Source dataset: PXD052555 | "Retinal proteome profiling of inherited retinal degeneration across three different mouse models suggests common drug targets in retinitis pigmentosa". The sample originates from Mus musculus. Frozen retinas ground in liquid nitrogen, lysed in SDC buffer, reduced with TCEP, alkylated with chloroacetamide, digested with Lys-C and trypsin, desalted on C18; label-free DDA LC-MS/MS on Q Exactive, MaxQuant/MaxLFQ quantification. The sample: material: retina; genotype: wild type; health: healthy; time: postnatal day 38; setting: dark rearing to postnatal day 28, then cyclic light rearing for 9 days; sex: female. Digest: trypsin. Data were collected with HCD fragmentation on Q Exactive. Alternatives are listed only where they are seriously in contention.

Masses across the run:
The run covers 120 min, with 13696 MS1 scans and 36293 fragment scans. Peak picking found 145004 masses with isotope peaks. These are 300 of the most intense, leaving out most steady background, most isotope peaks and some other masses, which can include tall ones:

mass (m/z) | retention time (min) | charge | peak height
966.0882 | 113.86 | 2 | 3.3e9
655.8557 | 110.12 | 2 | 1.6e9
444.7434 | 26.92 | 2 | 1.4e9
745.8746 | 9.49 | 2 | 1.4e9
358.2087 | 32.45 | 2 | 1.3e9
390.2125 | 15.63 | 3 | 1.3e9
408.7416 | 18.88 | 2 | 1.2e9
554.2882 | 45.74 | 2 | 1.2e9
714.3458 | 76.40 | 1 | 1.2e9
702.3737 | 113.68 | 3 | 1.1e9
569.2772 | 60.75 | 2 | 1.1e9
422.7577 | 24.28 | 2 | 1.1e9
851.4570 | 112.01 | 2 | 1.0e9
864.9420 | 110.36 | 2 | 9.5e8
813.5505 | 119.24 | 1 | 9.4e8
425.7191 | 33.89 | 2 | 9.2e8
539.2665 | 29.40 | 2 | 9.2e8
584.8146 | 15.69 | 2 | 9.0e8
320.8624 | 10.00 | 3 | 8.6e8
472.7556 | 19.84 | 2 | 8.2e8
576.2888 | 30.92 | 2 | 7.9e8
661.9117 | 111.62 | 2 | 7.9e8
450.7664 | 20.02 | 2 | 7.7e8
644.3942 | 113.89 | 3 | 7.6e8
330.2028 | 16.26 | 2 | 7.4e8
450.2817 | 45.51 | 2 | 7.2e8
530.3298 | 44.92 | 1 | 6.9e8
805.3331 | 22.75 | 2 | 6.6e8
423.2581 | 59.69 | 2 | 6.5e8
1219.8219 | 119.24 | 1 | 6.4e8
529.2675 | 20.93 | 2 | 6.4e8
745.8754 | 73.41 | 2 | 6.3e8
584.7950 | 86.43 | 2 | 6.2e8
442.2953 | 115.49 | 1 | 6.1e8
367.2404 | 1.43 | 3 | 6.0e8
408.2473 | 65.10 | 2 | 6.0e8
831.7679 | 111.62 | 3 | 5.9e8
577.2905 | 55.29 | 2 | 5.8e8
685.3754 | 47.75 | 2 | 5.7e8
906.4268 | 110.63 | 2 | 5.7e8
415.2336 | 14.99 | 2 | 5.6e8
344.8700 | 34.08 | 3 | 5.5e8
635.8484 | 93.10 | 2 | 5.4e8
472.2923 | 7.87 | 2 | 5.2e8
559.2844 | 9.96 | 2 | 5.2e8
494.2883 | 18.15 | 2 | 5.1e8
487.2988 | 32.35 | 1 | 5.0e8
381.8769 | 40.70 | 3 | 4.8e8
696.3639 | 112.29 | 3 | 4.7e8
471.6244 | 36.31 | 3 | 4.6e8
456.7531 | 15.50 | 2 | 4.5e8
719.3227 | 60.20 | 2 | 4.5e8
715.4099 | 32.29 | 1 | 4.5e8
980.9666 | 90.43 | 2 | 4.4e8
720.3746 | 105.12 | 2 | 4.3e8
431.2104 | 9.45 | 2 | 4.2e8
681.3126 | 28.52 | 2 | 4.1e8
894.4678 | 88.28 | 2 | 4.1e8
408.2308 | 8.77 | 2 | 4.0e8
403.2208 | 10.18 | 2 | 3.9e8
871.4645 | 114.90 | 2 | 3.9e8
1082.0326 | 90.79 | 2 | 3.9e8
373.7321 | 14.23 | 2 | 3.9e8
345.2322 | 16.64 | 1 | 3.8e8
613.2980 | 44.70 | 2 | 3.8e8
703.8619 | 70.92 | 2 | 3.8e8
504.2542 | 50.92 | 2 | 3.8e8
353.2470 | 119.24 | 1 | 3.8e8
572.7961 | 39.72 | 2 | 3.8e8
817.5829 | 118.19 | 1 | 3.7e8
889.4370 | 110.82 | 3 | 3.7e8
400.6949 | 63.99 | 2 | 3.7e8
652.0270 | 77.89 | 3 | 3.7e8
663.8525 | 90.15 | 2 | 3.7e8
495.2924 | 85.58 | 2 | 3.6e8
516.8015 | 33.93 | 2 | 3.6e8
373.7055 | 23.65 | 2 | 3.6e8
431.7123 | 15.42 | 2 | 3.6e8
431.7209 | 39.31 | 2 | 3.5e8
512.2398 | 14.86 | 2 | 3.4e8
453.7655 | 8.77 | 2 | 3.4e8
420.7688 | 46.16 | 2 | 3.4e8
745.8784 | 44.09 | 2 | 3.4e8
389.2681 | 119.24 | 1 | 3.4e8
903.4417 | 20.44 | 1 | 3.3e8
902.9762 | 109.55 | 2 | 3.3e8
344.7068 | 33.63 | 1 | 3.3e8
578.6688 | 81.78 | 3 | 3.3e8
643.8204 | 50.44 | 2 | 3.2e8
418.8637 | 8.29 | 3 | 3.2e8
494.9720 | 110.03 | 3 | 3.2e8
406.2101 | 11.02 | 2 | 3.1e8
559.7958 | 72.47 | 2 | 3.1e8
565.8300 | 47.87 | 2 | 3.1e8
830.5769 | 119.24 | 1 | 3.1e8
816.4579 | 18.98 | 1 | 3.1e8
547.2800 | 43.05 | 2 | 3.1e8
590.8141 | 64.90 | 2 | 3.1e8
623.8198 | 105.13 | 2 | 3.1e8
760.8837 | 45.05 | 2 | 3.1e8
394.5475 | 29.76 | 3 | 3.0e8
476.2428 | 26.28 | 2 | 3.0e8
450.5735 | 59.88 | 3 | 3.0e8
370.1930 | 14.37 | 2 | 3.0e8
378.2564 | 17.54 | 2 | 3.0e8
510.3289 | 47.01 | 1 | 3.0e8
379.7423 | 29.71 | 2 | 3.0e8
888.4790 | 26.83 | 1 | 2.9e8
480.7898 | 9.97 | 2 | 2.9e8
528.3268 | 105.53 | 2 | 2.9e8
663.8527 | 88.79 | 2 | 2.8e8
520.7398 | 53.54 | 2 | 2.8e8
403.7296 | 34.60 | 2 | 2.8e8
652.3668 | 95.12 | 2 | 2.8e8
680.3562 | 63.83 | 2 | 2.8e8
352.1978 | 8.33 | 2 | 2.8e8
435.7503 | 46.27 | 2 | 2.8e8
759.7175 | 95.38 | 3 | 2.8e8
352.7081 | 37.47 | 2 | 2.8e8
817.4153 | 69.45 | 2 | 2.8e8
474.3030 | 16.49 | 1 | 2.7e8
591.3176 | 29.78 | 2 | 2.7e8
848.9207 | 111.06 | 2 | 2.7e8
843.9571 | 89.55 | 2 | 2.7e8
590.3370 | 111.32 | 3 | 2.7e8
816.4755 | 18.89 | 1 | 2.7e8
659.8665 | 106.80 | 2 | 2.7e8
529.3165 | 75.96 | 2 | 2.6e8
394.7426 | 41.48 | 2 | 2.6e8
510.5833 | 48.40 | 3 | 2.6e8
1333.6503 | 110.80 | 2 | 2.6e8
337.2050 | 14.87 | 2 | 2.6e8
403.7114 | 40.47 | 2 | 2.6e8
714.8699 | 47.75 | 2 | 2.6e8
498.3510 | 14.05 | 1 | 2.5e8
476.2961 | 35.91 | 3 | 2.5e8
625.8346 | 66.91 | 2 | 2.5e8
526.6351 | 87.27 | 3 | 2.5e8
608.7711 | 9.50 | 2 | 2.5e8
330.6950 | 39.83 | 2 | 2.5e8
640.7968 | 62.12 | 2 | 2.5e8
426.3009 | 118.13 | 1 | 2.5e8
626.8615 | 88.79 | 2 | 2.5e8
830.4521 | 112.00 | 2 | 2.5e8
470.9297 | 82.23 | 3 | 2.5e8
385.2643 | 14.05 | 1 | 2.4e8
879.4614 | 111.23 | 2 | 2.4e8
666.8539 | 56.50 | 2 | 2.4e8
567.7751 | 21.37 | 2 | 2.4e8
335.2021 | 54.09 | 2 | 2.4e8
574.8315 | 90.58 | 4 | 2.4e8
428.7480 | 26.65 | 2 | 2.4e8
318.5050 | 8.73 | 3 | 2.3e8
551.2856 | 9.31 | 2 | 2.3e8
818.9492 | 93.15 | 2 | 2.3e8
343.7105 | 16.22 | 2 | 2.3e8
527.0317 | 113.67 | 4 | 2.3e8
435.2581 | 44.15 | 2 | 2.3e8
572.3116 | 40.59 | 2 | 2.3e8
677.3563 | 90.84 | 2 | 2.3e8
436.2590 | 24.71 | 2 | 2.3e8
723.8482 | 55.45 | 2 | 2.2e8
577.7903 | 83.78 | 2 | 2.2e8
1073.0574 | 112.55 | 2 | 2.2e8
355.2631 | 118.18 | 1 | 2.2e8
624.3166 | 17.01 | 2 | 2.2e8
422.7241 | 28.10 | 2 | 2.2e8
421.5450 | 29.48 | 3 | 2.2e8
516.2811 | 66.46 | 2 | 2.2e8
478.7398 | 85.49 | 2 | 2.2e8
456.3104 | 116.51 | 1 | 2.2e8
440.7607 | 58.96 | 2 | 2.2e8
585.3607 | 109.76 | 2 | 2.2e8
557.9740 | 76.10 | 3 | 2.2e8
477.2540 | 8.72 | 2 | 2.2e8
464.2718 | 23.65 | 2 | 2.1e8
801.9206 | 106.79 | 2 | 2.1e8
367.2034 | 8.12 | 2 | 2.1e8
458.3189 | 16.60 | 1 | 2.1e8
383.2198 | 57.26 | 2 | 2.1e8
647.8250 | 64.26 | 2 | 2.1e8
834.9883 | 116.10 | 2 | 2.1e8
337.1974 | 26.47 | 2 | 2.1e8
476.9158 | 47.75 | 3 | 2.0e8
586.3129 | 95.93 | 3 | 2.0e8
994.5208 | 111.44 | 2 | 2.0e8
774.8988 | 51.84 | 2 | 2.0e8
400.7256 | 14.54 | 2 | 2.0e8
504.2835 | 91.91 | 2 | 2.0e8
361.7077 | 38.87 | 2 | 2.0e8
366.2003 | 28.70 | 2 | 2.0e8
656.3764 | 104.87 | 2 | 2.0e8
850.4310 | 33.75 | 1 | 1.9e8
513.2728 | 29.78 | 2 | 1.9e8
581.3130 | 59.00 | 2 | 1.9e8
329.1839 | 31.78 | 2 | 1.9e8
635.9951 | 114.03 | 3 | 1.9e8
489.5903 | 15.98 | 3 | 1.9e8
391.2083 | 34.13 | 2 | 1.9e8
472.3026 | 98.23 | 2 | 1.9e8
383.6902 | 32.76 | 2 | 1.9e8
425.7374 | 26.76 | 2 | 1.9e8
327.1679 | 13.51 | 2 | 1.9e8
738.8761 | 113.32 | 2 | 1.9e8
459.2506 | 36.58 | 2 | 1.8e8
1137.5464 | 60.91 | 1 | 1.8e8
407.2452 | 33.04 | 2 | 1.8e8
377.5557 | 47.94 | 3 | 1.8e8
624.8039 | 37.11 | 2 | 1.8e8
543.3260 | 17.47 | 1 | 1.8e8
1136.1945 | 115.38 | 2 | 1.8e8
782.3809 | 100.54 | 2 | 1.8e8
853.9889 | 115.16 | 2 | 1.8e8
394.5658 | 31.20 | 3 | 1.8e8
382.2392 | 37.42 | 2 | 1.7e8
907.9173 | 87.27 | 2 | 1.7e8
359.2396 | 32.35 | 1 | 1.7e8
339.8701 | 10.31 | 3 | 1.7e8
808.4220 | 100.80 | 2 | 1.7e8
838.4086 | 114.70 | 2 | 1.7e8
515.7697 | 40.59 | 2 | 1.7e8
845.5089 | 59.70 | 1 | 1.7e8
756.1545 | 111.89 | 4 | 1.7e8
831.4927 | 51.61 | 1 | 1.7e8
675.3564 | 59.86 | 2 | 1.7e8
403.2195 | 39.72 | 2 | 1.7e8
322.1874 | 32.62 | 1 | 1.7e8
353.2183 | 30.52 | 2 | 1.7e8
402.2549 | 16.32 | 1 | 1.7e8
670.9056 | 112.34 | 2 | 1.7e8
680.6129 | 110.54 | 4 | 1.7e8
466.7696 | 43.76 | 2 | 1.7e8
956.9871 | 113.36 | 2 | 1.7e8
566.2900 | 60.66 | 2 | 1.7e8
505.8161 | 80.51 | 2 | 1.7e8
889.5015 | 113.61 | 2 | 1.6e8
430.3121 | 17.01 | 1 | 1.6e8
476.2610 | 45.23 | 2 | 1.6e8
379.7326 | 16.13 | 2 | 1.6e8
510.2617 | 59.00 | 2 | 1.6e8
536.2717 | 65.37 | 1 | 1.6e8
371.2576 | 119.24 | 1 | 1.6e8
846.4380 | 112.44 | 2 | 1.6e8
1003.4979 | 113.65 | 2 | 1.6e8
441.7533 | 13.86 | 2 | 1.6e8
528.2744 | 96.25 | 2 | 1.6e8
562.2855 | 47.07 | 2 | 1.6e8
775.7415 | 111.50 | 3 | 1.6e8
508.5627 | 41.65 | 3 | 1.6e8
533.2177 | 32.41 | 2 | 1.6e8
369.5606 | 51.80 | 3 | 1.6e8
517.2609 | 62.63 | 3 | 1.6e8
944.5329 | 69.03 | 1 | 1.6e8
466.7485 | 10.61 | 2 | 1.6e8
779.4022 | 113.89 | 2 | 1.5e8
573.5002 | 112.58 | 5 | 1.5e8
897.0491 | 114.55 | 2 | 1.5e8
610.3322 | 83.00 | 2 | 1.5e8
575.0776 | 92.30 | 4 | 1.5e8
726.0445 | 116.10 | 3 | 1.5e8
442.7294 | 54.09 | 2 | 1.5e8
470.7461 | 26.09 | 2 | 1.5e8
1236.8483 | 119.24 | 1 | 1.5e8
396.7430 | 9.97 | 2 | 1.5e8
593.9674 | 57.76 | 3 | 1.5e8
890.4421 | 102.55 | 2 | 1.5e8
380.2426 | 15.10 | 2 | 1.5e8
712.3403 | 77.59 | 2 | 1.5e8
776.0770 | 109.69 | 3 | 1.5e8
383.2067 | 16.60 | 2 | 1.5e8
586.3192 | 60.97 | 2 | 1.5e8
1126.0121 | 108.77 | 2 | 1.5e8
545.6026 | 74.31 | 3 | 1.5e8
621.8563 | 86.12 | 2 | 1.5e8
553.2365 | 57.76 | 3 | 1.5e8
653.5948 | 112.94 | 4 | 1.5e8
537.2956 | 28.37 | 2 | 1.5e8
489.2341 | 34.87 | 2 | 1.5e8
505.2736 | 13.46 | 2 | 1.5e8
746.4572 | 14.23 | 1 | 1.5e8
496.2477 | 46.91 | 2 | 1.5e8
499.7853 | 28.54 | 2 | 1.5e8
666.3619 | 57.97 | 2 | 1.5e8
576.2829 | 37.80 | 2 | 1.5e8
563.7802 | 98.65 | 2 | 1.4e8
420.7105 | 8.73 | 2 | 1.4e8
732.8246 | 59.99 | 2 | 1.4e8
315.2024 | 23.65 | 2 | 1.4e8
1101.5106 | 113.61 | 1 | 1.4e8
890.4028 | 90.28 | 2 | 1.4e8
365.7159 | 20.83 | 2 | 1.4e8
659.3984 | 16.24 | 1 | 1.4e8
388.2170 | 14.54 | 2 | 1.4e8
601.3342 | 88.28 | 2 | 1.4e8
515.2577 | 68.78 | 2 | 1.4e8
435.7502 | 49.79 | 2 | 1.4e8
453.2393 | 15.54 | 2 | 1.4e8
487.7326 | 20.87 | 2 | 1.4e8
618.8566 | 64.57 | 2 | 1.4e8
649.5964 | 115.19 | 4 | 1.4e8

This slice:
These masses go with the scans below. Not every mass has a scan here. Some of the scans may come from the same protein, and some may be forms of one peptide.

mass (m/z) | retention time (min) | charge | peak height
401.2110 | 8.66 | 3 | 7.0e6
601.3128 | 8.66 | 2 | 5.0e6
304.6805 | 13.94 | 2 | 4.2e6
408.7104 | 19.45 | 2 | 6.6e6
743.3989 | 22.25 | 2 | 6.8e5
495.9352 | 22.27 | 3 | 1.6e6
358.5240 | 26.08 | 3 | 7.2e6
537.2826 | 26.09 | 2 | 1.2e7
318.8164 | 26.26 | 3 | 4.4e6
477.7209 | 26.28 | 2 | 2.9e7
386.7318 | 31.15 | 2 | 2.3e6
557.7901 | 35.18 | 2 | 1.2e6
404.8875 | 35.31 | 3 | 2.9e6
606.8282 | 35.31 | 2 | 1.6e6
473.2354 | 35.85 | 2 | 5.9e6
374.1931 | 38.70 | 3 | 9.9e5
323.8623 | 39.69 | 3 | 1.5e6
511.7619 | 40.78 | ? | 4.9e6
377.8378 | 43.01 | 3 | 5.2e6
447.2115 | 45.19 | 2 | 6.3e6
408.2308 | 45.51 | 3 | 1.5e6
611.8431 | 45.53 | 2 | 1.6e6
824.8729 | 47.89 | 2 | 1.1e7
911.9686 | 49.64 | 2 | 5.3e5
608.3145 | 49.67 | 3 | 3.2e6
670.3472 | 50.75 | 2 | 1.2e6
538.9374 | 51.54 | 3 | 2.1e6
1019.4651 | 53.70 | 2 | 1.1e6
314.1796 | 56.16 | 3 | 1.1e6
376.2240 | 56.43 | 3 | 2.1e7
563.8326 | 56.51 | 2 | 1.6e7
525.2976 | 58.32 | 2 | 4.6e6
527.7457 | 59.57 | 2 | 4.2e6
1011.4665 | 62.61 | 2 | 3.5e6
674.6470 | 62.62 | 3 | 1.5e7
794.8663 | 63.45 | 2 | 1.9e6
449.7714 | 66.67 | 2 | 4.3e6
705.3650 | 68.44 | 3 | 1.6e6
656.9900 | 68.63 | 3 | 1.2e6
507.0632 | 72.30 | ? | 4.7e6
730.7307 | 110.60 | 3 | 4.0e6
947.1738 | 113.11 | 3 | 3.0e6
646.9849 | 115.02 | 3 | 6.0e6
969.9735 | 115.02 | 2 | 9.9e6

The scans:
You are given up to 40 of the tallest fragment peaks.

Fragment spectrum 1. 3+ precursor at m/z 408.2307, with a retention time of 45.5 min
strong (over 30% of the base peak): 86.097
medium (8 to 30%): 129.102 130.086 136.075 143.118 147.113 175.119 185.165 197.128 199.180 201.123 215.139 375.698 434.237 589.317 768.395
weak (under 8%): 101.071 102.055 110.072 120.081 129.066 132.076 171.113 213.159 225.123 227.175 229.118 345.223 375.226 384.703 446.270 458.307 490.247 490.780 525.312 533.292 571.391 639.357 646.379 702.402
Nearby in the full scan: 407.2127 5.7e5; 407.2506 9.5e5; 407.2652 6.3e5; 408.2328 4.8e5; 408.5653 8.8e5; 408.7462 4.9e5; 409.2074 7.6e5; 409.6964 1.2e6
Best hit: ELLVENHQLK
Conf.: confident
Source protein: Optineurin (Optn, Q8K3K8)
Annotation: 147.113 y1, 525.312 y4, 639.357 y5, 768.395 y6, 384.703 y6^2, 434.237 y7^2, 490.780 y8^2, 129.102 y1-H2O, 130.086 y1-NH3, 375.698 y6-H2O^2, 225.123 b2-H2O, 102.055 a1, 215.139 a2, 185.165 int. LV-CO, 201.123 int. VE-CO, 213.159 int. LV, 229.118 int. VE, 86.097 immonium L/I, 101.071 immonium Q, 110.072 immonium H
Probable co-eluting peptide: ILVDVEK/2 at m/z 408.25, with 227.175 b2, 375.226 y3, 490.247 y4, 589.317 y5, 702.402 y6

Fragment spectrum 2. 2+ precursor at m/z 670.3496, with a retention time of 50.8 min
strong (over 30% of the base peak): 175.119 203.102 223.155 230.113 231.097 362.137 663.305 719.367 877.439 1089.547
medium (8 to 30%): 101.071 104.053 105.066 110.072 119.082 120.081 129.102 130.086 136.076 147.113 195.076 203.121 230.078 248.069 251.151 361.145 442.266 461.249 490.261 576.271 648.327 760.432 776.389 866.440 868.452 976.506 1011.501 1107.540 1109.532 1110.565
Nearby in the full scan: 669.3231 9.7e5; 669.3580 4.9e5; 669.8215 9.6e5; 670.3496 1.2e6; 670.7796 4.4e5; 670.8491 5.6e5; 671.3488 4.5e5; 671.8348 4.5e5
Best hit: TQVEQEVEHLK
Conf.: leaning
Source protein: Optineurin (Optn, Q8K3K8), if the peptide is right
Annotation: 147.113 y1, 1011.501 y8, 1110.565 y9, 230.113 b2, 129.102 y1-H2O, 130.086 y1-NH3, 101.071 immonium Q, 110.072 immonium H
Probable co-eluting peptide: TEMVTISDASQR/2 at m/z 669.32, with 175.119 y1, 231.097 b2, 362.137 b3, 461.249 y4, 576.271 y5, 663.305 y6, 776.389 y7, 877.439 y8, 976.506 y9, 1107.540 y10

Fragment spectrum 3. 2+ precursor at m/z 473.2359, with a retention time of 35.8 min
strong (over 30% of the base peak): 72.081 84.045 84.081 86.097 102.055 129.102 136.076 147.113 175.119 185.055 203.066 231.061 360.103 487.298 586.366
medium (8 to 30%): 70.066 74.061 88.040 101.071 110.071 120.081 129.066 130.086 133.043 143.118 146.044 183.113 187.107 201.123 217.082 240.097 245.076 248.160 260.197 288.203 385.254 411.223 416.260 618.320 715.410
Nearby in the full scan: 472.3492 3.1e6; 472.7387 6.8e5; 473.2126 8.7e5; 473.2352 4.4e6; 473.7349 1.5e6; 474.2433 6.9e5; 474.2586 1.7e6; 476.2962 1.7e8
Best hit: DDEVAQLR
Conf.: confident
Source protein: L-lactate dehydrogenase B chain (Ldhb, P16125)
Annotation: 175.119 y1, 288.203 y2, 416.260 y3, 487.298 y4, 586.366 y5, 715.410 y6, 231.061 b2, 360.103 b3, 88.040 a1, 203.066 a2, 217.082 int. DE-CO, 245.076 int. DE, 72.081 immonium V, 84.045 immonium E-H2O, 86.097 immonium L/I, 101.071 immonium Q, 102.055 immonium E

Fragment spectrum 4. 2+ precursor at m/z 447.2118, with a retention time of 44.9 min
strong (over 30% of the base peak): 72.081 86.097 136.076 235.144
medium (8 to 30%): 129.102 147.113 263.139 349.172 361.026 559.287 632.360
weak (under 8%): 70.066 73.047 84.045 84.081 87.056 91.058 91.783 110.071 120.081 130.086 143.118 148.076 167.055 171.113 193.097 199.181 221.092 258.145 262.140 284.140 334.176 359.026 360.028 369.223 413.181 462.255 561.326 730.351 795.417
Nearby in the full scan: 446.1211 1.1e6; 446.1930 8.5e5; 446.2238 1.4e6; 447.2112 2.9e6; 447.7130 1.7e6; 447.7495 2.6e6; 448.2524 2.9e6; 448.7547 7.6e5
Best hit: YGNPWEK
Conf.: confident
Source protein: Glycogen phosphorylase, muscle form (Pygm, Q9WUB3) (or a close relative)
Annotation: 147.113 y1, 559.287 y4, 730.351 y6, 221.092 b2, 129.102 y1-H2O, 130.086 y1-NH3, 258.145 y2-H2O, 193.097 a2, 413.181 int. PWE, 70.066 immonium P, 84.045 immonium E-H2O, 84.081 immonium K-NH3, 87.056 immonium N, 136.076 immonium Y
Probable co-eluting peptide: VYAVLSDK/2 at m/z 447.75, with 262.140 y2, 263.139 b2, 334.176 b3, 349.172 y3, 462.255 y4, 561.326 y5, 632.360 y6

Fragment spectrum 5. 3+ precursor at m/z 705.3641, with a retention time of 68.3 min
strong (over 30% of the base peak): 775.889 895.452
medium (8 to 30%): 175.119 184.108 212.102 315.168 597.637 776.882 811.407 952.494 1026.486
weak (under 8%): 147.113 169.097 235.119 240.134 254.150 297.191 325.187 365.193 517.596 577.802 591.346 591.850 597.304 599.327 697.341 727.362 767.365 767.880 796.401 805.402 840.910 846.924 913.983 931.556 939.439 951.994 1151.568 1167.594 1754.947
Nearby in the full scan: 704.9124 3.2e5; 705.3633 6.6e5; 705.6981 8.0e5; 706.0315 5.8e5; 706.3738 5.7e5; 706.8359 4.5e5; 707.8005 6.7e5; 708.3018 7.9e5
Best hit: [Carbamidomethyl]-GPLPAAPPTAPERQPSWER
Conf.: doubtful
Source protein: Reticulon-4 (Rtn4, Q99P72), if the peptide is right
Annotation: 175.119 y1, 727.362 y12^2, 775.889 y13^2, 811.407 y14^2, 846.924 y15^2, 895.452 y16^2, 597.304 y16^3, 951.994 y17^2, 212.102 b2, 325.187 b3, 184.108 a2, 297.191 a3, 169.097 int. PA, 240.134 int. PAA, 597.637 y16^3 M+1, 952.494 y17^2 M+1

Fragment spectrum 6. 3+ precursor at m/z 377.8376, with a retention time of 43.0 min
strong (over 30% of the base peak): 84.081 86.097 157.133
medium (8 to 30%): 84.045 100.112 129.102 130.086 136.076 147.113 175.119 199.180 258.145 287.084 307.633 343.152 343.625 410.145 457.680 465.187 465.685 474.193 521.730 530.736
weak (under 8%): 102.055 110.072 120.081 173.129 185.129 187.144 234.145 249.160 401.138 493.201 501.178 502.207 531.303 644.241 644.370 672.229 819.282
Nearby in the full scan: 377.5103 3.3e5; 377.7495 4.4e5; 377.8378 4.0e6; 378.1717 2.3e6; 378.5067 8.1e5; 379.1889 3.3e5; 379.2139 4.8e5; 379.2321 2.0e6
Best hit: ALAAGGYDVEK with a calcium ion in place of two protons (+37.947 Da); the site is not settled
Conf.: tentative
Source protein: Histone H1.5 (H1-5, P43276), if the peptide is right
Annotation: 147.113 y1, 474.193 y9^2, 530.736 y10^2, 185.129 b2, 129.102 y1-H2O, 130.086 y1-NH3, 258.145 y2-H2O, 465.187 y9-H2O^2, 465.685 y9-NH3^2, 521.730 y10-H2O^2, 157.133 a2, 84.045 immonium E-H2O, 84.081 immonium K-NH3, 86.097 immonium L/I, 102.055 immonium E, 136.076 immonium Y

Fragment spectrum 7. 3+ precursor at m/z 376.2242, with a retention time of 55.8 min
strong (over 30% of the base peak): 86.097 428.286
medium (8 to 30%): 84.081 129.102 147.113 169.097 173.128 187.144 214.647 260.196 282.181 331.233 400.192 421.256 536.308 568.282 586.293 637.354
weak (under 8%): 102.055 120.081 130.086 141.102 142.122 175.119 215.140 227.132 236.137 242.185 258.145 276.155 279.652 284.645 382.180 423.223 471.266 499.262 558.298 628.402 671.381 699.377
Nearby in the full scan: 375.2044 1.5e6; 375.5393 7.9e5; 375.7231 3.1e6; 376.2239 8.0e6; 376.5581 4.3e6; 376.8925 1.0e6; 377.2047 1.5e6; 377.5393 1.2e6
Best hit: ERGGVSLPALK
Conf.: confident
Source protein: Histone H1.5 (H1-5, P43276)
Annotation: 147.113 y1, 260.196 y2, 331.233 y3, 428.286 y4, 214.647 y4^2, 628.402 y6, 421.256 y9^2, 400.192 b4, 499.262 b5, 586.293 b6, 699.377 b7, 129.102 y1-H2O, 130.086 y1-NH3, 242.185 y2-H2O, 382.180 b4-H2O, 568.282 b6-H2O, 284.645 b6-H2O^2, 102.055 a1, 471.266 a5, 558.298 a6, 671.381 a7, 141.102 int. PA-CO, 169.097 int. PA, 282.181 int. LPA, 84.081 immonium K-NH3, 86.097 immonium L/I

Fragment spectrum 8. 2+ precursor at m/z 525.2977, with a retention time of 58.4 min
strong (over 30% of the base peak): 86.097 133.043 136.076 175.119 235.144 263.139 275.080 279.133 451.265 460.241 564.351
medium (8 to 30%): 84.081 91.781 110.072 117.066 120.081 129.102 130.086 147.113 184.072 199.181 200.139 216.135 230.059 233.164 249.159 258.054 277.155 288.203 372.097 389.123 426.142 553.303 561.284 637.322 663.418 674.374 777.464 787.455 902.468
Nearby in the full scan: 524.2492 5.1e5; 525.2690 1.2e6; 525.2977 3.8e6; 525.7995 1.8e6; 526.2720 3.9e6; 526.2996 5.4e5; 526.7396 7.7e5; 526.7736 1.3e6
Best hit: VYLITPSEK
Conf.: confident
Source protein: Syntaxin-binding protein 1 (Stxbp1, O08599)
Annotation: 147.113 y1, 460.241 y4, 561.284 y5, 674.374 y6, 787.455 y7, 263.139 b2, 129.102 y1-H2O, 130.086 y1-NH3, 235.144 a2, 249.159 int. YL-CO, 277.155 int. YL, 84.081 immonium K-NH3, 86.097 immonium L/I, 136.076 immonium Y

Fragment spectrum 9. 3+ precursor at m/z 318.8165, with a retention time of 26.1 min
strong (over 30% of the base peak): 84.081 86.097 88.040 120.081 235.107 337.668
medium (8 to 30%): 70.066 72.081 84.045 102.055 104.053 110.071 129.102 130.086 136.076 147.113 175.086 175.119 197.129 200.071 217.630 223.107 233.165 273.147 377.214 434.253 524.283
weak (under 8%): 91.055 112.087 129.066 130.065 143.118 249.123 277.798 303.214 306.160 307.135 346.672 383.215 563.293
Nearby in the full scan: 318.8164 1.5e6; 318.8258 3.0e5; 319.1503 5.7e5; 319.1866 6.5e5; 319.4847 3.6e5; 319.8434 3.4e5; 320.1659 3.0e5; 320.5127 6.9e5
Best hit: DFEEMRK
Conf.: confident
Source protein: Cytochrome c oxidase subunit 6C (Cox6c, Q9CPQ1)
Annotation: 147.113 y1, 303.214 y2, 434.253 y3, 217.630 y3^2, 563.293 y4, 346.672 y5^2, 129.102 y1-H2O, 130.086 y1-NH3, 273.147 y4-H2O^2, 337.668 y5-H2O^2, 88.040 a1, 235.107 a2, 84.045 immonium E-H2O, 84.081 immonium K-NH3, 102.055 immonium E, 104.053 immonium M, 112.087 immonium R-NH3, 120.081 immonium F

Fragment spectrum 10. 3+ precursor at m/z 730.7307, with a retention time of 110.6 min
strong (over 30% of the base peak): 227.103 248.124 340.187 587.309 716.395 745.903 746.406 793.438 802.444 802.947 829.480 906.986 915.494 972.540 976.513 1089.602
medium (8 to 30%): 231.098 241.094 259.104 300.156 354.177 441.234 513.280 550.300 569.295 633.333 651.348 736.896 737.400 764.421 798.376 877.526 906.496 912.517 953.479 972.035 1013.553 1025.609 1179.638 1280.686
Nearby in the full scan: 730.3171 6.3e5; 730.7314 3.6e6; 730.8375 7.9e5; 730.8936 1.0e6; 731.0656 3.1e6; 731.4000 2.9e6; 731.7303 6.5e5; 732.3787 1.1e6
Best hit: EGIIHTLIVDNREIPELTQ
Conf.: confident
Source protein: Fas apoptotic inhibitory molecule 1 (Faim, Q9WUD8)
Annotation: 248.124 y2, 587.309 y5, 300.156 b3, 550.300 b5, 651.348 b6, 745.903 b13^2, 802.444 b14^2, 915.494 b16^2, 972.035 b17^2, 231.098 y2-NH3, 569.295 y5-H2O, 633.333 b6-H2O, 736.896 b13-H2O^2, 793.438 b14-H2O^2, 906.496 b16-H2O^2, 906.986 b16-NH3^2, 1013.553 b18-H2O^2, 227.103 int. PE, 340.187 int. EIP, 441.234 int. PELT, 513.280 int. NREI, 737.400 b13-H2O^2 M+1, 746.406 b13^2 M+1, 802.947 b14^2 M+1, 972.540 b17^2 M+1

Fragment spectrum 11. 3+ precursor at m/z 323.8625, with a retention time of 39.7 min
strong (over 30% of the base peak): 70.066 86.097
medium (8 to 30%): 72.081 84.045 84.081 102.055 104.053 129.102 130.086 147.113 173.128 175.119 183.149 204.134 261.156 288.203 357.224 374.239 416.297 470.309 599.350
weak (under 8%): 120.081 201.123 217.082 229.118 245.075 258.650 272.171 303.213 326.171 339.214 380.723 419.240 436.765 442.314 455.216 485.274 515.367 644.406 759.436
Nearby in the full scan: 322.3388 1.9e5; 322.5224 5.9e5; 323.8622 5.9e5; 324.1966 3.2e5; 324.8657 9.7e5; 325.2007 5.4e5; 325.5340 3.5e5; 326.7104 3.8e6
Best hit: PLDEVLRK
Conf.: fairly confident
Annotation: 147.113 y1, 303.213 y2, 416.297 y3, 515.367 y4, 644.406 y5, 759.436 y6, 436.765 y7^2, 326.171 b3, 455.216 b4, 129.102 y1-H2O, 130.086 y1-NH3, 183.149 a2, 201.123 int. LD-CO, 217.082 int. DE-CO, 229.118 int. LD, 245.075 int. DE, 70.066 immonium P, 72.081 immonium V, 84.045 immonium E-H2O, 84.081 immonium K-NH3, 86.097 immonium L/I, 102.055 immonium E

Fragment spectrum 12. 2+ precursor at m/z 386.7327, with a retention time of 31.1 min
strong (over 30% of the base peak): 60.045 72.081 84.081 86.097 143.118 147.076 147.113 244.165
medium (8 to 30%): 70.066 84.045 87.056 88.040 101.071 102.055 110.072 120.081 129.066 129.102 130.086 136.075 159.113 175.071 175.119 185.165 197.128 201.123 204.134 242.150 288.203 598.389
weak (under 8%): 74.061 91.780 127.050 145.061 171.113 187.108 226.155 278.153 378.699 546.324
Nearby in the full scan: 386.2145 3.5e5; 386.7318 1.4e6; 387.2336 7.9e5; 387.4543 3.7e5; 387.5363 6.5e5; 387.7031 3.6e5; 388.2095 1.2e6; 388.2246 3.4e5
Best hit: SSGALLPK
Conf.: tentative
Source protein: Cytochrome c oxidase subunit 6C (Cox6c, Q9CPQ1), if the peptide is right
Annotation: 147.113 y1, 244.165 y2, 598.389 y6, 175.071 b2, 129.102 y1-H2O, 130.086 y1-NH3, 226.155 y2-H2O, 60.045 a1, 147.076 a2, 101.071 int. GA-CO, 127.050 int. SG-H2O, 129.066 int. GA, 145.061 int. SG, 242.150 int. GAL, 70.066 immonium P, 84.081 immonium K-NH3, 86.097 immonium L/I

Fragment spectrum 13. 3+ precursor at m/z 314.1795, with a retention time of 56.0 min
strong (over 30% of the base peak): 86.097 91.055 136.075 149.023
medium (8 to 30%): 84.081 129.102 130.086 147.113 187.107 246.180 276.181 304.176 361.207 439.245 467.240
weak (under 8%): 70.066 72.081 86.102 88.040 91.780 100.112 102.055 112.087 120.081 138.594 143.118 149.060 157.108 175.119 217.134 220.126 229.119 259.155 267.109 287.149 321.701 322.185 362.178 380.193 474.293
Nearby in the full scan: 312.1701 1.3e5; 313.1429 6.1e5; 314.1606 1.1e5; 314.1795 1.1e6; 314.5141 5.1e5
Best hit: RFYLDVK
Conf.: confident
Source protein: Transcriptional activator protein Pur-alpha (Pura, P42669) (or a close relative)
Annotation: 147.113 y1, 246.180 y2, 361.207 y3, 474.293 y4, 304.176 b2, 467.240 b3, 129.102 y1-H2O, 130.086 y1-NH3, 287.149 b2-NH3, 276.181 a2, 439.245 a3, 229.119 int. LD, 72.081 immonium V, 84.081 immonium K-NH3, 86.097 immonium L/I, 88.040 immonium D, 112.087 immonium R-NH3, 120.081 immonium F, 136.075 immonium Y

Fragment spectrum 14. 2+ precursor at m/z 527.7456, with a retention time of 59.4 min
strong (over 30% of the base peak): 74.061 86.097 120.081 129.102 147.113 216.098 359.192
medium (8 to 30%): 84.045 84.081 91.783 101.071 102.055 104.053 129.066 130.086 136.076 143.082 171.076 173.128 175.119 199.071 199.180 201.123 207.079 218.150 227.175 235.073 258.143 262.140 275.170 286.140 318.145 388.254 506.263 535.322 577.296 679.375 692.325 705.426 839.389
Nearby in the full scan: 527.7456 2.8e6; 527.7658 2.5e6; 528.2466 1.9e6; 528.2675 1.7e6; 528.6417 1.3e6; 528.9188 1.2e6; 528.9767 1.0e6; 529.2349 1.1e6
Best hit: TNFDAFPDK
Conf.: confident
Source protein: Glycogen phosphorylase, muscle form (Pygm, Q9WUB3)
Annotation: 147.113 y1, 262.140 y2, 359.192 y3, 506.263 y4, 577.296 y5, 692.325 y6, 839.389 y7, 216.098 b2, 129.102 y1-H2O, 130.086 y1-NH3, 199.071 b2-NH3, 74.061 a1, 84.081 immonium K-NH3, 120.081 immonium F

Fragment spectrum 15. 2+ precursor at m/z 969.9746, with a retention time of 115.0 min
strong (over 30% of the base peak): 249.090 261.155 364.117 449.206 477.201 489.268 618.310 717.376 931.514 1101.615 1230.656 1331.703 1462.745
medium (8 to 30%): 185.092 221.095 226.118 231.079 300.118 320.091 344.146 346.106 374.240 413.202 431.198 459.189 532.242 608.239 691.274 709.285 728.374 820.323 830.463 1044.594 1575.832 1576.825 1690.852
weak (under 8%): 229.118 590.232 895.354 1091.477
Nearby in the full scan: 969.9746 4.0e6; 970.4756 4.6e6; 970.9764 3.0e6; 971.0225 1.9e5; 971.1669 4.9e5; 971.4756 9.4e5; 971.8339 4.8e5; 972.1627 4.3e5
Best hit: M[Oxidation]TDIMTEGITIVEDINK
Conf.: confident
Source protein: Syntaxin-binding protein 1 (Stxbp1, O08599)
Annotation: 261.155 y2, 374.240 y3, 489.268 y4, 618.310 y5, 717.376 y6, 830.463 y7, 931.514 y8, 1044.594 y9, 1101.615 y10, 1230.656 y11, 1331.703 y12, 1462.745 y13, 1575.832 y14, 1690.852 y15, 249.090 b2, 364.117 b3, 477.201 b4, 608.239 b5, 709.285 b6, 895.354 b8, 185.092 b2-CH4SO, 231.079 b2-H2O, 300.118 b3-CH4SO, 346.106 b3-H2O, 413.202 b4-CH4SO, 459.189 b4-H2O, 590.232 b5-H2O, 691.274 b6-H2O, 820.323 b7-H2O, 1091.477 b10-H2O, 221.095 a2, 449.206 a4, 229.118 int. DI, 344.146 int. VED, 1576.825 y14 M+1

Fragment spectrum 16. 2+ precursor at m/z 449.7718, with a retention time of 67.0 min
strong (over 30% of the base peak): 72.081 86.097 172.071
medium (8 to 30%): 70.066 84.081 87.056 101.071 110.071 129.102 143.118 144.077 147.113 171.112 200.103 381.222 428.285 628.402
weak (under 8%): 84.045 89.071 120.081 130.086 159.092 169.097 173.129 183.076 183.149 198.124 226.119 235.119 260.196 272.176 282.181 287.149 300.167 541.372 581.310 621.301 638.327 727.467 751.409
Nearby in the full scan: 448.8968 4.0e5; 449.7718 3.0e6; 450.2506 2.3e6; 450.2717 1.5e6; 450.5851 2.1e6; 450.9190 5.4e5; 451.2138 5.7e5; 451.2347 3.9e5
Relative to scan 7, the neutral mass is about 228.12 Da lighter. The peaks in common include that scan's y1, y2, y4 and y6. Shifted by that mass: that scan's b4 to 172.071 (b2 here).
Best hit: [Carbamidomethyl]-GGVSLPALK
Conf.: leaning
Source protein: Histone H1.5 (H1-5, P43276), if the peptide is right
Annotation: 147.113 y1, 260.196 y2, 428.285 y4, 541.372 y5, 628.402 y6, 727.467 y7, 172.071 b2, 129.102 y1-H2O, 130.086 y1-NH3, 87.056 a1, 144.077 a2, 169.097 int. PA, 282.181 int. LPA, 70.066 immonium P, 72.081 immonium V, 84.081 immonium K-NH3, 86.097 immonium L/I

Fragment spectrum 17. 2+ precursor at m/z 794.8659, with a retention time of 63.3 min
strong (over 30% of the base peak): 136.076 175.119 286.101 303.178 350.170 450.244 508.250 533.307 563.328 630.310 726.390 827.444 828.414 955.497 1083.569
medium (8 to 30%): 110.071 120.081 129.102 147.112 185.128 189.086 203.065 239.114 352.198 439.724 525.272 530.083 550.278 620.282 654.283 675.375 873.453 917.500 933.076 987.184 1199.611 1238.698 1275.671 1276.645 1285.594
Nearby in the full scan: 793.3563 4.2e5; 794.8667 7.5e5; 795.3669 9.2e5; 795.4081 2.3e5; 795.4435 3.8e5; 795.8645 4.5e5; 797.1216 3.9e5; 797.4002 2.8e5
Best hit: TSDSDQQTYLFQR
Conf.: confident
Source protein: Optineurin (Optn, Q8K3K8)
Annotation: 175.119 y1, 303.178 y2, 450.244 y3, 563.328 y4, 726.390 y5, 827.444 y6, 955.497 y7, 189.086 b2, 286.101 b3-H2O, 203.065 int. SD, 525.272 int. TYLF, 120.081 immonium F, 136.076 immonium Y

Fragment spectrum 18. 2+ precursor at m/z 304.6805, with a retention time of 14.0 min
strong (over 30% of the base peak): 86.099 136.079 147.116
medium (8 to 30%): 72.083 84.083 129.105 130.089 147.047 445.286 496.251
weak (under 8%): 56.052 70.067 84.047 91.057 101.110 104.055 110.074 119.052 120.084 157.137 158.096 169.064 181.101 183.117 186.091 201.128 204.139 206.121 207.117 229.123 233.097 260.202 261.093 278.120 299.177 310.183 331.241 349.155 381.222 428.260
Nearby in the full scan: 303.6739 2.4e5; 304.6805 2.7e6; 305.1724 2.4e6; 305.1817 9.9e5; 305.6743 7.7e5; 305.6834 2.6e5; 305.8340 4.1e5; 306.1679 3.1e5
Best hit: unidentified

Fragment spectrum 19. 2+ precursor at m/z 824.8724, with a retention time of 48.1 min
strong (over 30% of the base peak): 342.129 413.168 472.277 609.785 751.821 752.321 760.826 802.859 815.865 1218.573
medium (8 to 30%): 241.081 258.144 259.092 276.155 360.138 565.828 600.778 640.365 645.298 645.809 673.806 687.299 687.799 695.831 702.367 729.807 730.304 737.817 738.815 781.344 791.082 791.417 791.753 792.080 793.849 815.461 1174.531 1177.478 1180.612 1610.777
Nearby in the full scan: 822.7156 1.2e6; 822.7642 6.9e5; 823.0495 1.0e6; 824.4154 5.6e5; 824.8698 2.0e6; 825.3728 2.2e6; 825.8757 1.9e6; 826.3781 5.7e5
Best hit: S[Phospho]ETAPAETAAPAPVEK
Conf.: doubtful
Alternative assignments: SET[Phospho]APAETAAPAPVEK, doubtful
Source protein: Histone H1.5 (H1-5, P43276), if the peptide is right
Annotation, assuming the first: 276.155 y2, 472.277 y4, 640.365 y6, 1180.612 y12, 1177.478 b12, 258.144 y2-H2O, 815.865 parent-H2O^2

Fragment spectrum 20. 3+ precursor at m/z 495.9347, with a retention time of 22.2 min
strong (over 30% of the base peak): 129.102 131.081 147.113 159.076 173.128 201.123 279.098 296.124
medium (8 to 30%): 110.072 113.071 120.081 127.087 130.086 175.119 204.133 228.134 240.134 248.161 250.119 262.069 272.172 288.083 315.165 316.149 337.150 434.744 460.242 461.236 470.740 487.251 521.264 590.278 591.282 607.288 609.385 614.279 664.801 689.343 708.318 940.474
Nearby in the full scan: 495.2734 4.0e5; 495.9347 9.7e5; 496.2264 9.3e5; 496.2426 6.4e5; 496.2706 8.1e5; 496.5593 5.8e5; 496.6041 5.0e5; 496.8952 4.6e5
Best hit: IKPAATSQVEGAGEK
Conf.: fairly confident
Source protein: Zinc finger protein 512 (Znf512, Q69Z99)
Annotation: 147.113 y1, 461.236 y5, 590.278 y6, 689.343 y7, 129.102 y1-H2O, 130.086 y1-NH3, 315.165 y3-H2O, 316.149 y3-NH3

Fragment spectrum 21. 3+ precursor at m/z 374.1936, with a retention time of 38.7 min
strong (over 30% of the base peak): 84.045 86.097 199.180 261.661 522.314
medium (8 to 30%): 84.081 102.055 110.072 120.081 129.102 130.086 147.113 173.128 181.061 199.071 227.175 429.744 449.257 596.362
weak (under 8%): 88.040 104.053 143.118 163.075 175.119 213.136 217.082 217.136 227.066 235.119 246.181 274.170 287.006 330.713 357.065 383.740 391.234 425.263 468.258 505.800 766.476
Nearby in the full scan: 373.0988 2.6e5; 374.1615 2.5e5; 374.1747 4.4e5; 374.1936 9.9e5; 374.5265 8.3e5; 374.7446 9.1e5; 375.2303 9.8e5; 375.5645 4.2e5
Best hit: EDESIRPFK
Conf.: confident
Source protein: Epoxide hydrolase 1 (Ephx1, Q9D379)
Annotation: 147.113 y1, 391.234 y3, 274.170 y4^2, 330.713 y5^2, 129.102 y1-H2O, 130.086 y1-NH3, 429.744 y7-H2O^2, 227.066 b2-H2O, 102.055 a1, 217.082 a2, 84.045 immonium E-H2O, 84.081 immonium K-NH3, 86.097 immonium L/I, 88.040 immonium D, 120.081 immonium F

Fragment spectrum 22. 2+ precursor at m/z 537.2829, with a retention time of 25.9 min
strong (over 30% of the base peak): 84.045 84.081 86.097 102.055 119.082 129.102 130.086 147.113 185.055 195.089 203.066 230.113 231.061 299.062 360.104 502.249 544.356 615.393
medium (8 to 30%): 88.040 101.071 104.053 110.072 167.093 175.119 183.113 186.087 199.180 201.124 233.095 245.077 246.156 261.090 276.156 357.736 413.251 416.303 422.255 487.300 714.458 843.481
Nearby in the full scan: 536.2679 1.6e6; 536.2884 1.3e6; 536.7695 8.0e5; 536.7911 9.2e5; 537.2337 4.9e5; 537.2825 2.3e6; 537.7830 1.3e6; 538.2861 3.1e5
Compared with scan 3, this peptide measures about 128.09 Da heavier. Recurring here: that scan's b2 and b3. Shifted by that mass: scan 3's y3 to 544.356 (y4 here), y4 to 615.393 (y5 here), y5 to 714.458 (y6 here).
Best hit: DDEVAQLRK
Conf.: confident
Source protein: L-lactate dehydrogenase B chain (Ldhb, P16125)
Annotation: 147.113 y1, 544.356 y4, 615.393 y5, 714.458 y6, 357.736 y6^2, 422.255 y7^2, 231.061 b2, 360.104 b3, 129.102 y1-H2O, 130.086 y1-NH3, 413.251 y7-H2O^2, 88.040 a1, 203.066 a2, 245.077 int. DE, 84.045 immonium E-H2O, 84.081 immonium K-NH3, 86.097 immonium L/I, 101.071 immonium Q, 102.055 immonium E

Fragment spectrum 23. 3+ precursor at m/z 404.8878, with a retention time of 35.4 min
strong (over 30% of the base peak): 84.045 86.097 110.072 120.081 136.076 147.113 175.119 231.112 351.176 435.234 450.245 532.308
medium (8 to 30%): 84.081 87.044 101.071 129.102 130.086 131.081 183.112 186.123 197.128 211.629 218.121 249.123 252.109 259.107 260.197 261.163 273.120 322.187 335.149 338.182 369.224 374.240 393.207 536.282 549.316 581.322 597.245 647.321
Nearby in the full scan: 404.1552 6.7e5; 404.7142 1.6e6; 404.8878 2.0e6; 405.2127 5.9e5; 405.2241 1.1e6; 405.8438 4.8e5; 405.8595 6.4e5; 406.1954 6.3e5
Best hit: GGHVVVQTPYR
Conf.: confident
Source protein: Vesicular glutamate transporter 1 (Slc17a7, A0A1B0GRU0)
Annotation: 175.119 y1, 338.182 y2, 435.234 y3, 218.121 y3^2, 536.282 y4, 252.109 b3, 351.176 b4, 450.245 b5, 549.316 b6, 84.045 immonium Q-NH3, 101.071 immonium Q, 110.072 immonium H, 136.076 immonium Y

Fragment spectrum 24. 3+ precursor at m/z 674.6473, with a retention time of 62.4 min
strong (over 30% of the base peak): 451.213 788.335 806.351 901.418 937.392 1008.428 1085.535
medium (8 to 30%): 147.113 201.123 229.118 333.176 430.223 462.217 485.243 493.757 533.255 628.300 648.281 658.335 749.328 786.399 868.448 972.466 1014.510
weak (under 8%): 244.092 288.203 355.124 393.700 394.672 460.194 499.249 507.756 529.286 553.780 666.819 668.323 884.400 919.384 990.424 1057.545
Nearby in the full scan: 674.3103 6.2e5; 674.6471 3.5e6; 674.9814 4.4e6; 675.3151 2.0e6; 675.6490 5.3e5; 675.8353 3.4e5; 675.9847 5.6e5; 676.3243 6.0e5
Best hit: LC[Carbamidomethyl]RVEQDLAMGTDAEGEK
Conf.: confident
Source protein: Syntaxin-binding protein 1 (Stxbp1, O08599)
Annotation: 147.113 y1, 333.176 y3, 462.217 y4, 533.255 y5, 648.281 y6, 749.328 y7, 806.351 y8, 937.392 y9, 1008.428 y10, 430.223 b3, 529.286 b4, 658.335 b5, 786.399 b6, 393.700 b6^2, 901.418 b7, 451.213 b7^2, 1014.510 b8, 507.756 b8^2, 1085.535 b9, 788.335 y8-H2O, 394.672 y8-H2O^2, 919.384 y9-H2O, 460.194 y9-H2O^2, 990.424 y10-H2O, 884.400 b7-NH3, 628.300 b11-H2O^2, 1057.545 a9, 201.123 int. VE-CO, 229.118 int. VE, 244.092 int. QD

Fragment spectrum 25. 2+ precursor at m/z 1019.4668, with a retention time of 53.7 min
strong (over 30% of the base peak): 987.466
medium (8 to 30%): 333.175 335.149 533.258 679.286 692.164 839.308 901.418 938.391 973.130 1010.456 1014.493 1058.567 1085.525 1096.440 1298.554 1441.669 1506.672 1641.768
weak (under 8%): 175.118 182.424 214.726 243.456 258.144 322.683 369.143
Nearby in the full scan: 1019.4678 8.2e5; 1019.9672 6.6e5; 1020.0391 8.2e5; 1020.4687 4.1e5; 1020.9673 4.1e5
Relative to scan 24, this peptide measures about 16.00 Da heavier. Shared peaks include scan 24's b7, b8, b9, y3 and y5.
Best hit: LC[Carbamidomethyl]RVEQDLAM[Oxidation]GTDAEGEK
Conf.: fairly confident
Source protein: Syntaxin-binding protein 1 (Stxbp1, O08599)
Annotation: 333.175 y3, 533.258 y5, 901.418 b7, 1014.493 b8, 1085.525 b9, 258.144 y2-H2O, 1441.669 b13-CH4SO, 987.466 parent-CH4SO^2, 1010.456 parent-H2O^2

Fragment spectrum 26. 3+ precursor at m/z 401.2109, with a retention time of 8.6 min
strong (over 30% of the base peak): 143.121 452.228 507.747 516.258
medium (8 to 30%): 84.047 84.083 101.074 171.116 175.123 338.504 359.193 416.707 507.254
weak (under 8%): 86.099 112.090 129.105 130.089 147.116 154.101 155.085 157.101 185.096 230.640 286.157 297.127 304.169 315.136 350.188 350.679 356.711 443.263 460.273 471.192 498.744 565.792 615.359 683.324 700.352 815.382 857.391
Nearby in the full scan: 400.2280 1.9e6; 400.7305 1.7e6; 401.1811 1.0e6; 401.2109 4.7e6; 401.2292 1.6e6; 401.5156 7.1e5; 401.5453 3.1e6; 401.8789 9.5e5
Best hit: AVQADGQ[Deamidated]VKER
Conf.: fairly confident
Source protein: Programmed cell death 6-interacting protein (Pdcd6ip, Q9WU78)
Annotation: 359.193 y6^2, 416.707 y7^2, 452.228 y8^2, 516.258 y9^2, 565.792 y10^2, 700.352 y6-NH3, 350.188 y6-H2O^2, 350.679 y6-NH3^2, 815.382 y7-NH3, 507.254 y9-H2O^2, 507.747 y9-NH3^2

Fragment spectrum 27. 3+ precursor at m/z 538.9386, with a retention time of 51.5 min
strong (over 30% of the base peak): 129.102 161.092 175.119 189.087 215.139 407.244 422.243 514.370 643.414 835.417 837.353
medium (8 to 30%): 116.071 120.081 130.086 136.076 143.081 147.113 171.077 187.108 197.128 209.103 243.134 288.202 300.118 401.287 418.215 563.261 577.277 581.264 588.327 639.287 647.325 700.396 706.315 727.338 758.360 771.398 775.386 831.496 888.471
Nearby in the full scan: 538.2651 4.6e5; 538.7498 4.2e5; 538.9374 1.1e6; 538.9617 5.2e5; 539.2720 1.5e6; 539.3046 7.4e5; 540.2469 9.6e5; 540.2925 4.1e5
Best hit: AHTSTTQLQEELEK
Conf.: fairly confident
Source protein: SEC23-interacting protein (Sec23ip, Q6NZC7)
Annotation: 147.113 y1, 647.325 y5, 775.386 y6, 888.471 y7, 209.103 b2, 727.338 b7, 129.102 y1-H2O, 130.086 y1-NH3, 758.360 y6-NH3, 581.264 b6-H2O

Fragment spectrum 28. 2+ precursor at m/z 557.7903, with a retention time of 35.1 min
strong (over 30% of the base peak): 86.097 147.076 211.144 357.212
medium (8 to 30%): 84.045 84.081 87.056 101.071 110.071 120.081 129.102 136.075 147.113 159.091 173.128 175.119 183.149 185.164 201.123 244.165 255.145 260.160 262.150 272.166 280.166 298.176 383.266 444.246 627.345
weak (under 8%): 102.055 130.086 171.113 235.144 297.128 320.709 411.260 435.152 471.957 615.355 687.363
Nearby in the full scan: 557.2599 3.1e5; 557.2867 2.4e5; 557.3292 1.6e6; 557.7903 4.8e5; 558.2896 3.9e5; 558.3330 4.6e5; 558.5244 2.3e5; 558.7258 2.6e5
Best hit: IGNTEDGALPK
Conf.: fairly confident
Source protein: (E3-independent) E2 ubiquitin-conjugating enzyme UBE2O (Ube2o, Q6ZPJ3)
Annotation: 147.113 y1, 244.165 y2, 171.113 b2, 129.102 y1-H2O, 130.086 y1-NH3, 411.260 y4-NH3, 84.045 immonium E-H2O, 84.081 immonium K-NH3, 86.097 immonium L/I, 87.056 immonium N, 102.055 immonium E

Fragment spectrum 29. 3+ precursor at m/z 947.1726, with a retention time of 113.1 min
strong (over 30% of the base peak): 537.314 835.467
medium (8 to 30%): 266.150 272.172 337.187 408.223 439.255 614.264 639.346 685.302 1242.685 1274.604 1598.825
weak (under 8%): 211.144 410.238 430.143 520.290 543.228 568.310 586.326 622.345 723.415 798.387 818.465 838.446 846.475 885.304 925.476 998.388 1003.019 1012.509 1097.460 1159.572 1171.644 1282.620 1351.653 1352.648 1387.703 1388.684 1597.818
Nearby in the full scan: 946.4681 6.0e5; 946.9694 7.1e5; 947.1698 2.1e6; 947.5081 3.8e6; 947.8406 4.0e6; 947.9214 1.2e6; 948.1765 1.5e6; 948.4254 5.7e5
Best hit: PAAGLSAAPVPPAAAPLLDFSSDSVPPAPR
Conf.: confident
Source protein: Reticulon-4 (Rtn4, Q99P72)
Annotation: 272.172 y2, 537.314 y5, 723.415 y7, 838.446 y8, 925.476 y9, 1012.509 y10, 1159.572 y11, 1274.604 y12, 1597.818 y15, 1003.019 y20^2, 410.238 b5, 568.310 b7, 639.346 b8, 835.467 b10, 1171.644 b14, 1242.685 b15, 520.290 y5-NH3, 211.144 int. PL, 266.150 int. PPA, 337.187 int. PPAA, 408.223 int. PPAAA, 439.255 int. PLLD, 586.326 int. PLLDF, 1598.825 y15 M+1

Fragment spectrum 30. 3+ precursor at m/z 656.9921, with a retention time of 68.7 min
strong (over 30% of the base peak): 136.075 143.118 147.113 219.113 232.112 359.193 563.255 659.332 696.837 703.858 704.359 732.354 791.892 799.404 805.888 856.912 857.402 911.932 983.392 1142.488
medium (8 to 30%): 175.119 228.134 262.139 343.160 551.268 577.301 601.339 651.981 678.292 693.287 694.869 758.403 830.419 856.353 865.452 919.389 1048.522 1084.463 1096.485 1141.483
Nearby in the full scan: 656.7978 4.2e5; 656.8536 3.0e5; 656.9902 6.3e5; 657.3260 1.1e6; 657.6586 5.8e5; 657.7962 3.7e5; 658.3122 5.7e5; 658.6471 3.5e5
Against scan 14, this peptide measures about 914.48 Da heavier. Recurring here: scan 14's y1, y2, y3 and y5.
Best hit: FGSRDPVRTNFDAFPDK
Conf.: fairly confident
Source protein: Glycogen phosphorylase, muscle form (Pygm, Q9WUB3)
Annotation: 147.113 y1, 262.139 y2, 359.193 y3, 577.301 y5, 703.858 y12^2, 563.255 b5, 696.837 b12^2, 732.354 b13^2, 805.888 b14^2, 911.932 b16^2, 830.419 y14-H2O^2, 704.359 y12^2 M+1

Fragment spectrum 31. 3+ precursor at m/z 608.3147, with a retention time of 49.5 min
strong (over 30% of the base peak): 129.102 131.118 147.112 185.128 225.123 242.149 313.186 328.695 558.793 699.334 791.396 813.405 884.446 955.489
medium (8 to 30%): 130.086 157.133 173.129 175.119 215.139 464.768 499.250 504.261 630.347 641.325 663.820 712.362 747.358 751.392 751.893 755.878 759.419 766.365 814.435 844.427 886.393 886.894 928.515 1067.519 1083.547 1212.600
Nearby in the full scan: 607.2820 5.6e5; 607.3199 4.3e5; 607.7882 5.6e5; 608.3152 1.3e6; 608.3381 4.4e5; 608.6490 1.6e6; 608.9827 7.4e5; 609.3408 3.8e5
Best hit: LQALANEQAATAHEVEK
Conf.: confident
Source protein: a variant or close relative of Kinectin (Ktn1, Q61595)
Annotation: 147.112 y1, 504.261 y4, 641.325 y5, 712.362 y6, 813.405 y7, 884.446 y8, 955.489 y9, 1083.547 y10, 663.820 y12^2, 699.334 y13^2, 755.878 y14^2, 791.396 y15^2, 242.149 b2, 313.186 b3, 129.102 y1-H2O, 130.086 y1-NH3, 747.358 y14-NH3^2, 225.123 b2-NH3, 157.133 int. AL-CO, 185.128 int. AL

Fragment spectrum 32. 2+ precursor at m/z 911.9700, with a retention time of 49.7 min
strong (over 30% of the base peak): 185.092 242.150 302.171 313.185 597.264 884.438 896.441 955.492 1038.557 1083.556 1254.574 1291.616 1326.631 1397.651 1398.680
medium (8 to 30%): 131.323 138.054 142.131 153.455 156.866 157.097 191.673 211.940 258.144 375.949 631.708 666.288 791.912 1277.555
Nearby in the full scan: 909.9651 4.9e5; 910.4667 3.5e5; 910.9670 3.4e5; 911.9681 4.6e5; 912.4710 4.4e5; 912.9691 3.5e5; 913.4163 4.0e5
The same neutral mass as scan 31, in a different charge state and at about the same time. Recurring here: scan 31's b2, b3, y8, y9 and y10.
Best hit: LQALANEQAATAHEVEK
Conf.: fairly confident
Source protein: a variant or close relative of Kinectin (Ktn1, Q61595)
Annotation: 884.438 y8, 955.492 y9, 1083.556 y10, 1326.631 y12, 1397.651 y13, 242.150 b2, 313.185 b3, 258.144 y2-H2O

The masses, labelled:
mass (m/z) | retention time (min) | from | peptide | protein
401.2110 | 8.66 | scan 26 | AVQADGQ[Deamidated]VKER | Pdcd6ip
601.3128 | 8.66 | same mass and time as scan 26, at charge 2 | AVQADGQ[Deamidated]VKER | Pdcd6ip
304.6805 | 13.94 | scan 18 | no label | -
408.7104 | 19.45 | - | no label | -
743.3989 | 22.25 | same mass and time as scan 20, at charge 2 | IKPAATSQVEGAGEK | Znf512
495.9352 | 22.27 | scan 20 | IKPAATSQVEGAGEK | Znf512
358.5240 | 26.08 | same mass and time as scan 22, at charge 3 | DDEVAQLRK | Ldhb
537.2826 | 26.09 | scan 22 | DDEVAQLRK | Ldhb
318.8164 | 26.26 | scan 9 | DFEEMRK | Cox6c
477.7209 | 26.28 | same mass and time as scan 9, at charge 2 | DFEEMRK | Cox6c
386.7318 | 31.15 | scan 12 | SSGALLPK (uncertain) | Cox6c, if the peptide is right
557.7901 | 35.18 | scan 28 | IGNTEDGALPK | Ube2o
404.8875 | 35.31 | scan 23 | GGHVVVQTPYR | Slc17a7
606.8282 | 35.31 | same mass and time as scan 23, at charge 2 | GGHVVVQTPYR | Slc17a7
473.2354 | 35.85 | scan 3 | DDEVAQLR | Ldhb
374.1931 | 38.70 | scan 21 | EDESIRPFK | Ephx1
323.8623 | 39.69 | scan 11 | PLDEVLRK | -
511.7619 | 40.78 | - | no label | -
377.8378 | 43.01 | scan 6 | ALAAGGYDVEK + a calcium ion in place of two protons (+37.947 Da) (site open) (only a guess) | H1-5, if the peptide is right
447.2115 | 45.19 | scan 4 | YGNPWEK | Pygm (or a close relative)
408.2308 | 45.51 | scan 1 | ELLVENHQLK | Optn
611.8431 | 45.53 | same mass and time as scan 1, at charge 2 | ELLVENHQLK | Optn
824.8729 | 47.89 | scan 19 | S[Phospho]ETAPAETAAPAPVEK (only a guess) | H1-5, if the peptide is right
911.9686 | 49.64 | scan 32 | LQALANEQAATAHEVEK | a variant or close relative of Ktn1
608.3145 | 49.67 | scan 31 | LQALANEQAATAHEVEK | a variant or close relative of Ktn1
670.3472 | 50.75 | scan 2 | TQVEQEVEHLK (uncertain) | Optn, if the peptide is right
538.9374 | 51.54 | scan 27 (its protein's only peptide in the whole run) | AHTSTTQLQEELEK | Sec23ip (rests on one peptide)
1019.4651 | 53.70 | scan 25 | LC[Carbamidomethyl]RVEQDLAM[Oxidation]GTDAEGEK | Stxbp1
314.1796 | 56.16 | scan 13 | RFYLDVK | Pura (or a close relative)
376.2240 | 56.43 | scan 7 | ERGGVSLPALK | H1-5
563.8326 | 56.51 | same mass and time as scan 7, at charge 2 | ERGGVSLPALK | H1-5
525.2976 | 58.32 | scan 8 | VYLITPSEK | Stxbp1
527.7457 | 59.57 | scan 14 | TNFDAFPDK | Pygm
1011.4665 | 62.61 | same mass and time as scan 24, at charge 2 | LC[Carbamidomethyl]RVEQDLAMGTDAEGEK | Stxbp1
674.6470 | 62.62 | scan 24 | LC[Carbamidomethyl]RVEQDLAMGTDAEGEK | Stxbp1
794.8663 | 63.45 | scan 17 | TSDSDQQTYLFQR | Optn
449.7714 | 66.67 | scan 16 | [Carbamidomethyl]-GGVSLPALK (uncertain) | H1-5, if the peptide is right
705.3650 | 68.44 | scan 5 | [Carbamidomethyl]-GPLPAAPPTAPERQPSWER (only a guess) | Rtn4, if the peptide is right
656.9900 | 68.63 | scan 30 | FGSRDPVRTNFDAFPDK | Pygm
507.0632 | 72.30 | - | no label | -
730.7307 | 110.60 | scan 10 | EGIIHTLIVDNREIPELTQ | Faim
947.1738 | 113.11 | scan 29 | PAAGLSAAPVPPAAAPLLDFSSDSVPPAPR | Rtn4
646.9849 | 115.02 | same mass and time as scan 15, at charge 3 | M[Oxidation]TDIMTEGITIVEDINK | Stxbp1
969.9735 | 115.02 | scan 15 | M[Oxidation]TDIMTEGITIVEDINK | Stxbp1

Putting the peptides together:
- Scans 1 and 17: 2 peptides of Optineurin (Optn, Q8K3K8). These scans cover residues 46-55 and 529-541 of its 584 residues. Scan 2 may belong here too.
- Scans 3 and 22: 2 peptides of L-lactate dehydrogenase B chain (Ldhb, P16125). These scans cover residues 311-319 of its 334 residues.
- Scans 4, 14 and 30: 3 peptides of Glycogen phosphorylase, muscle form (Pygm, Q9WUB3). These scans cover residues 186-192 and 317-333 of its 842 residues. 1 of the peptides could also come from a close relative.
- Scans 8, 15, 24 and 25: 3 peptides of Syntaxin-binding protein 1 (Stxbp1, O08599). These scans cover residues 47-63, 74-82 and 365-382 of its 594 residues.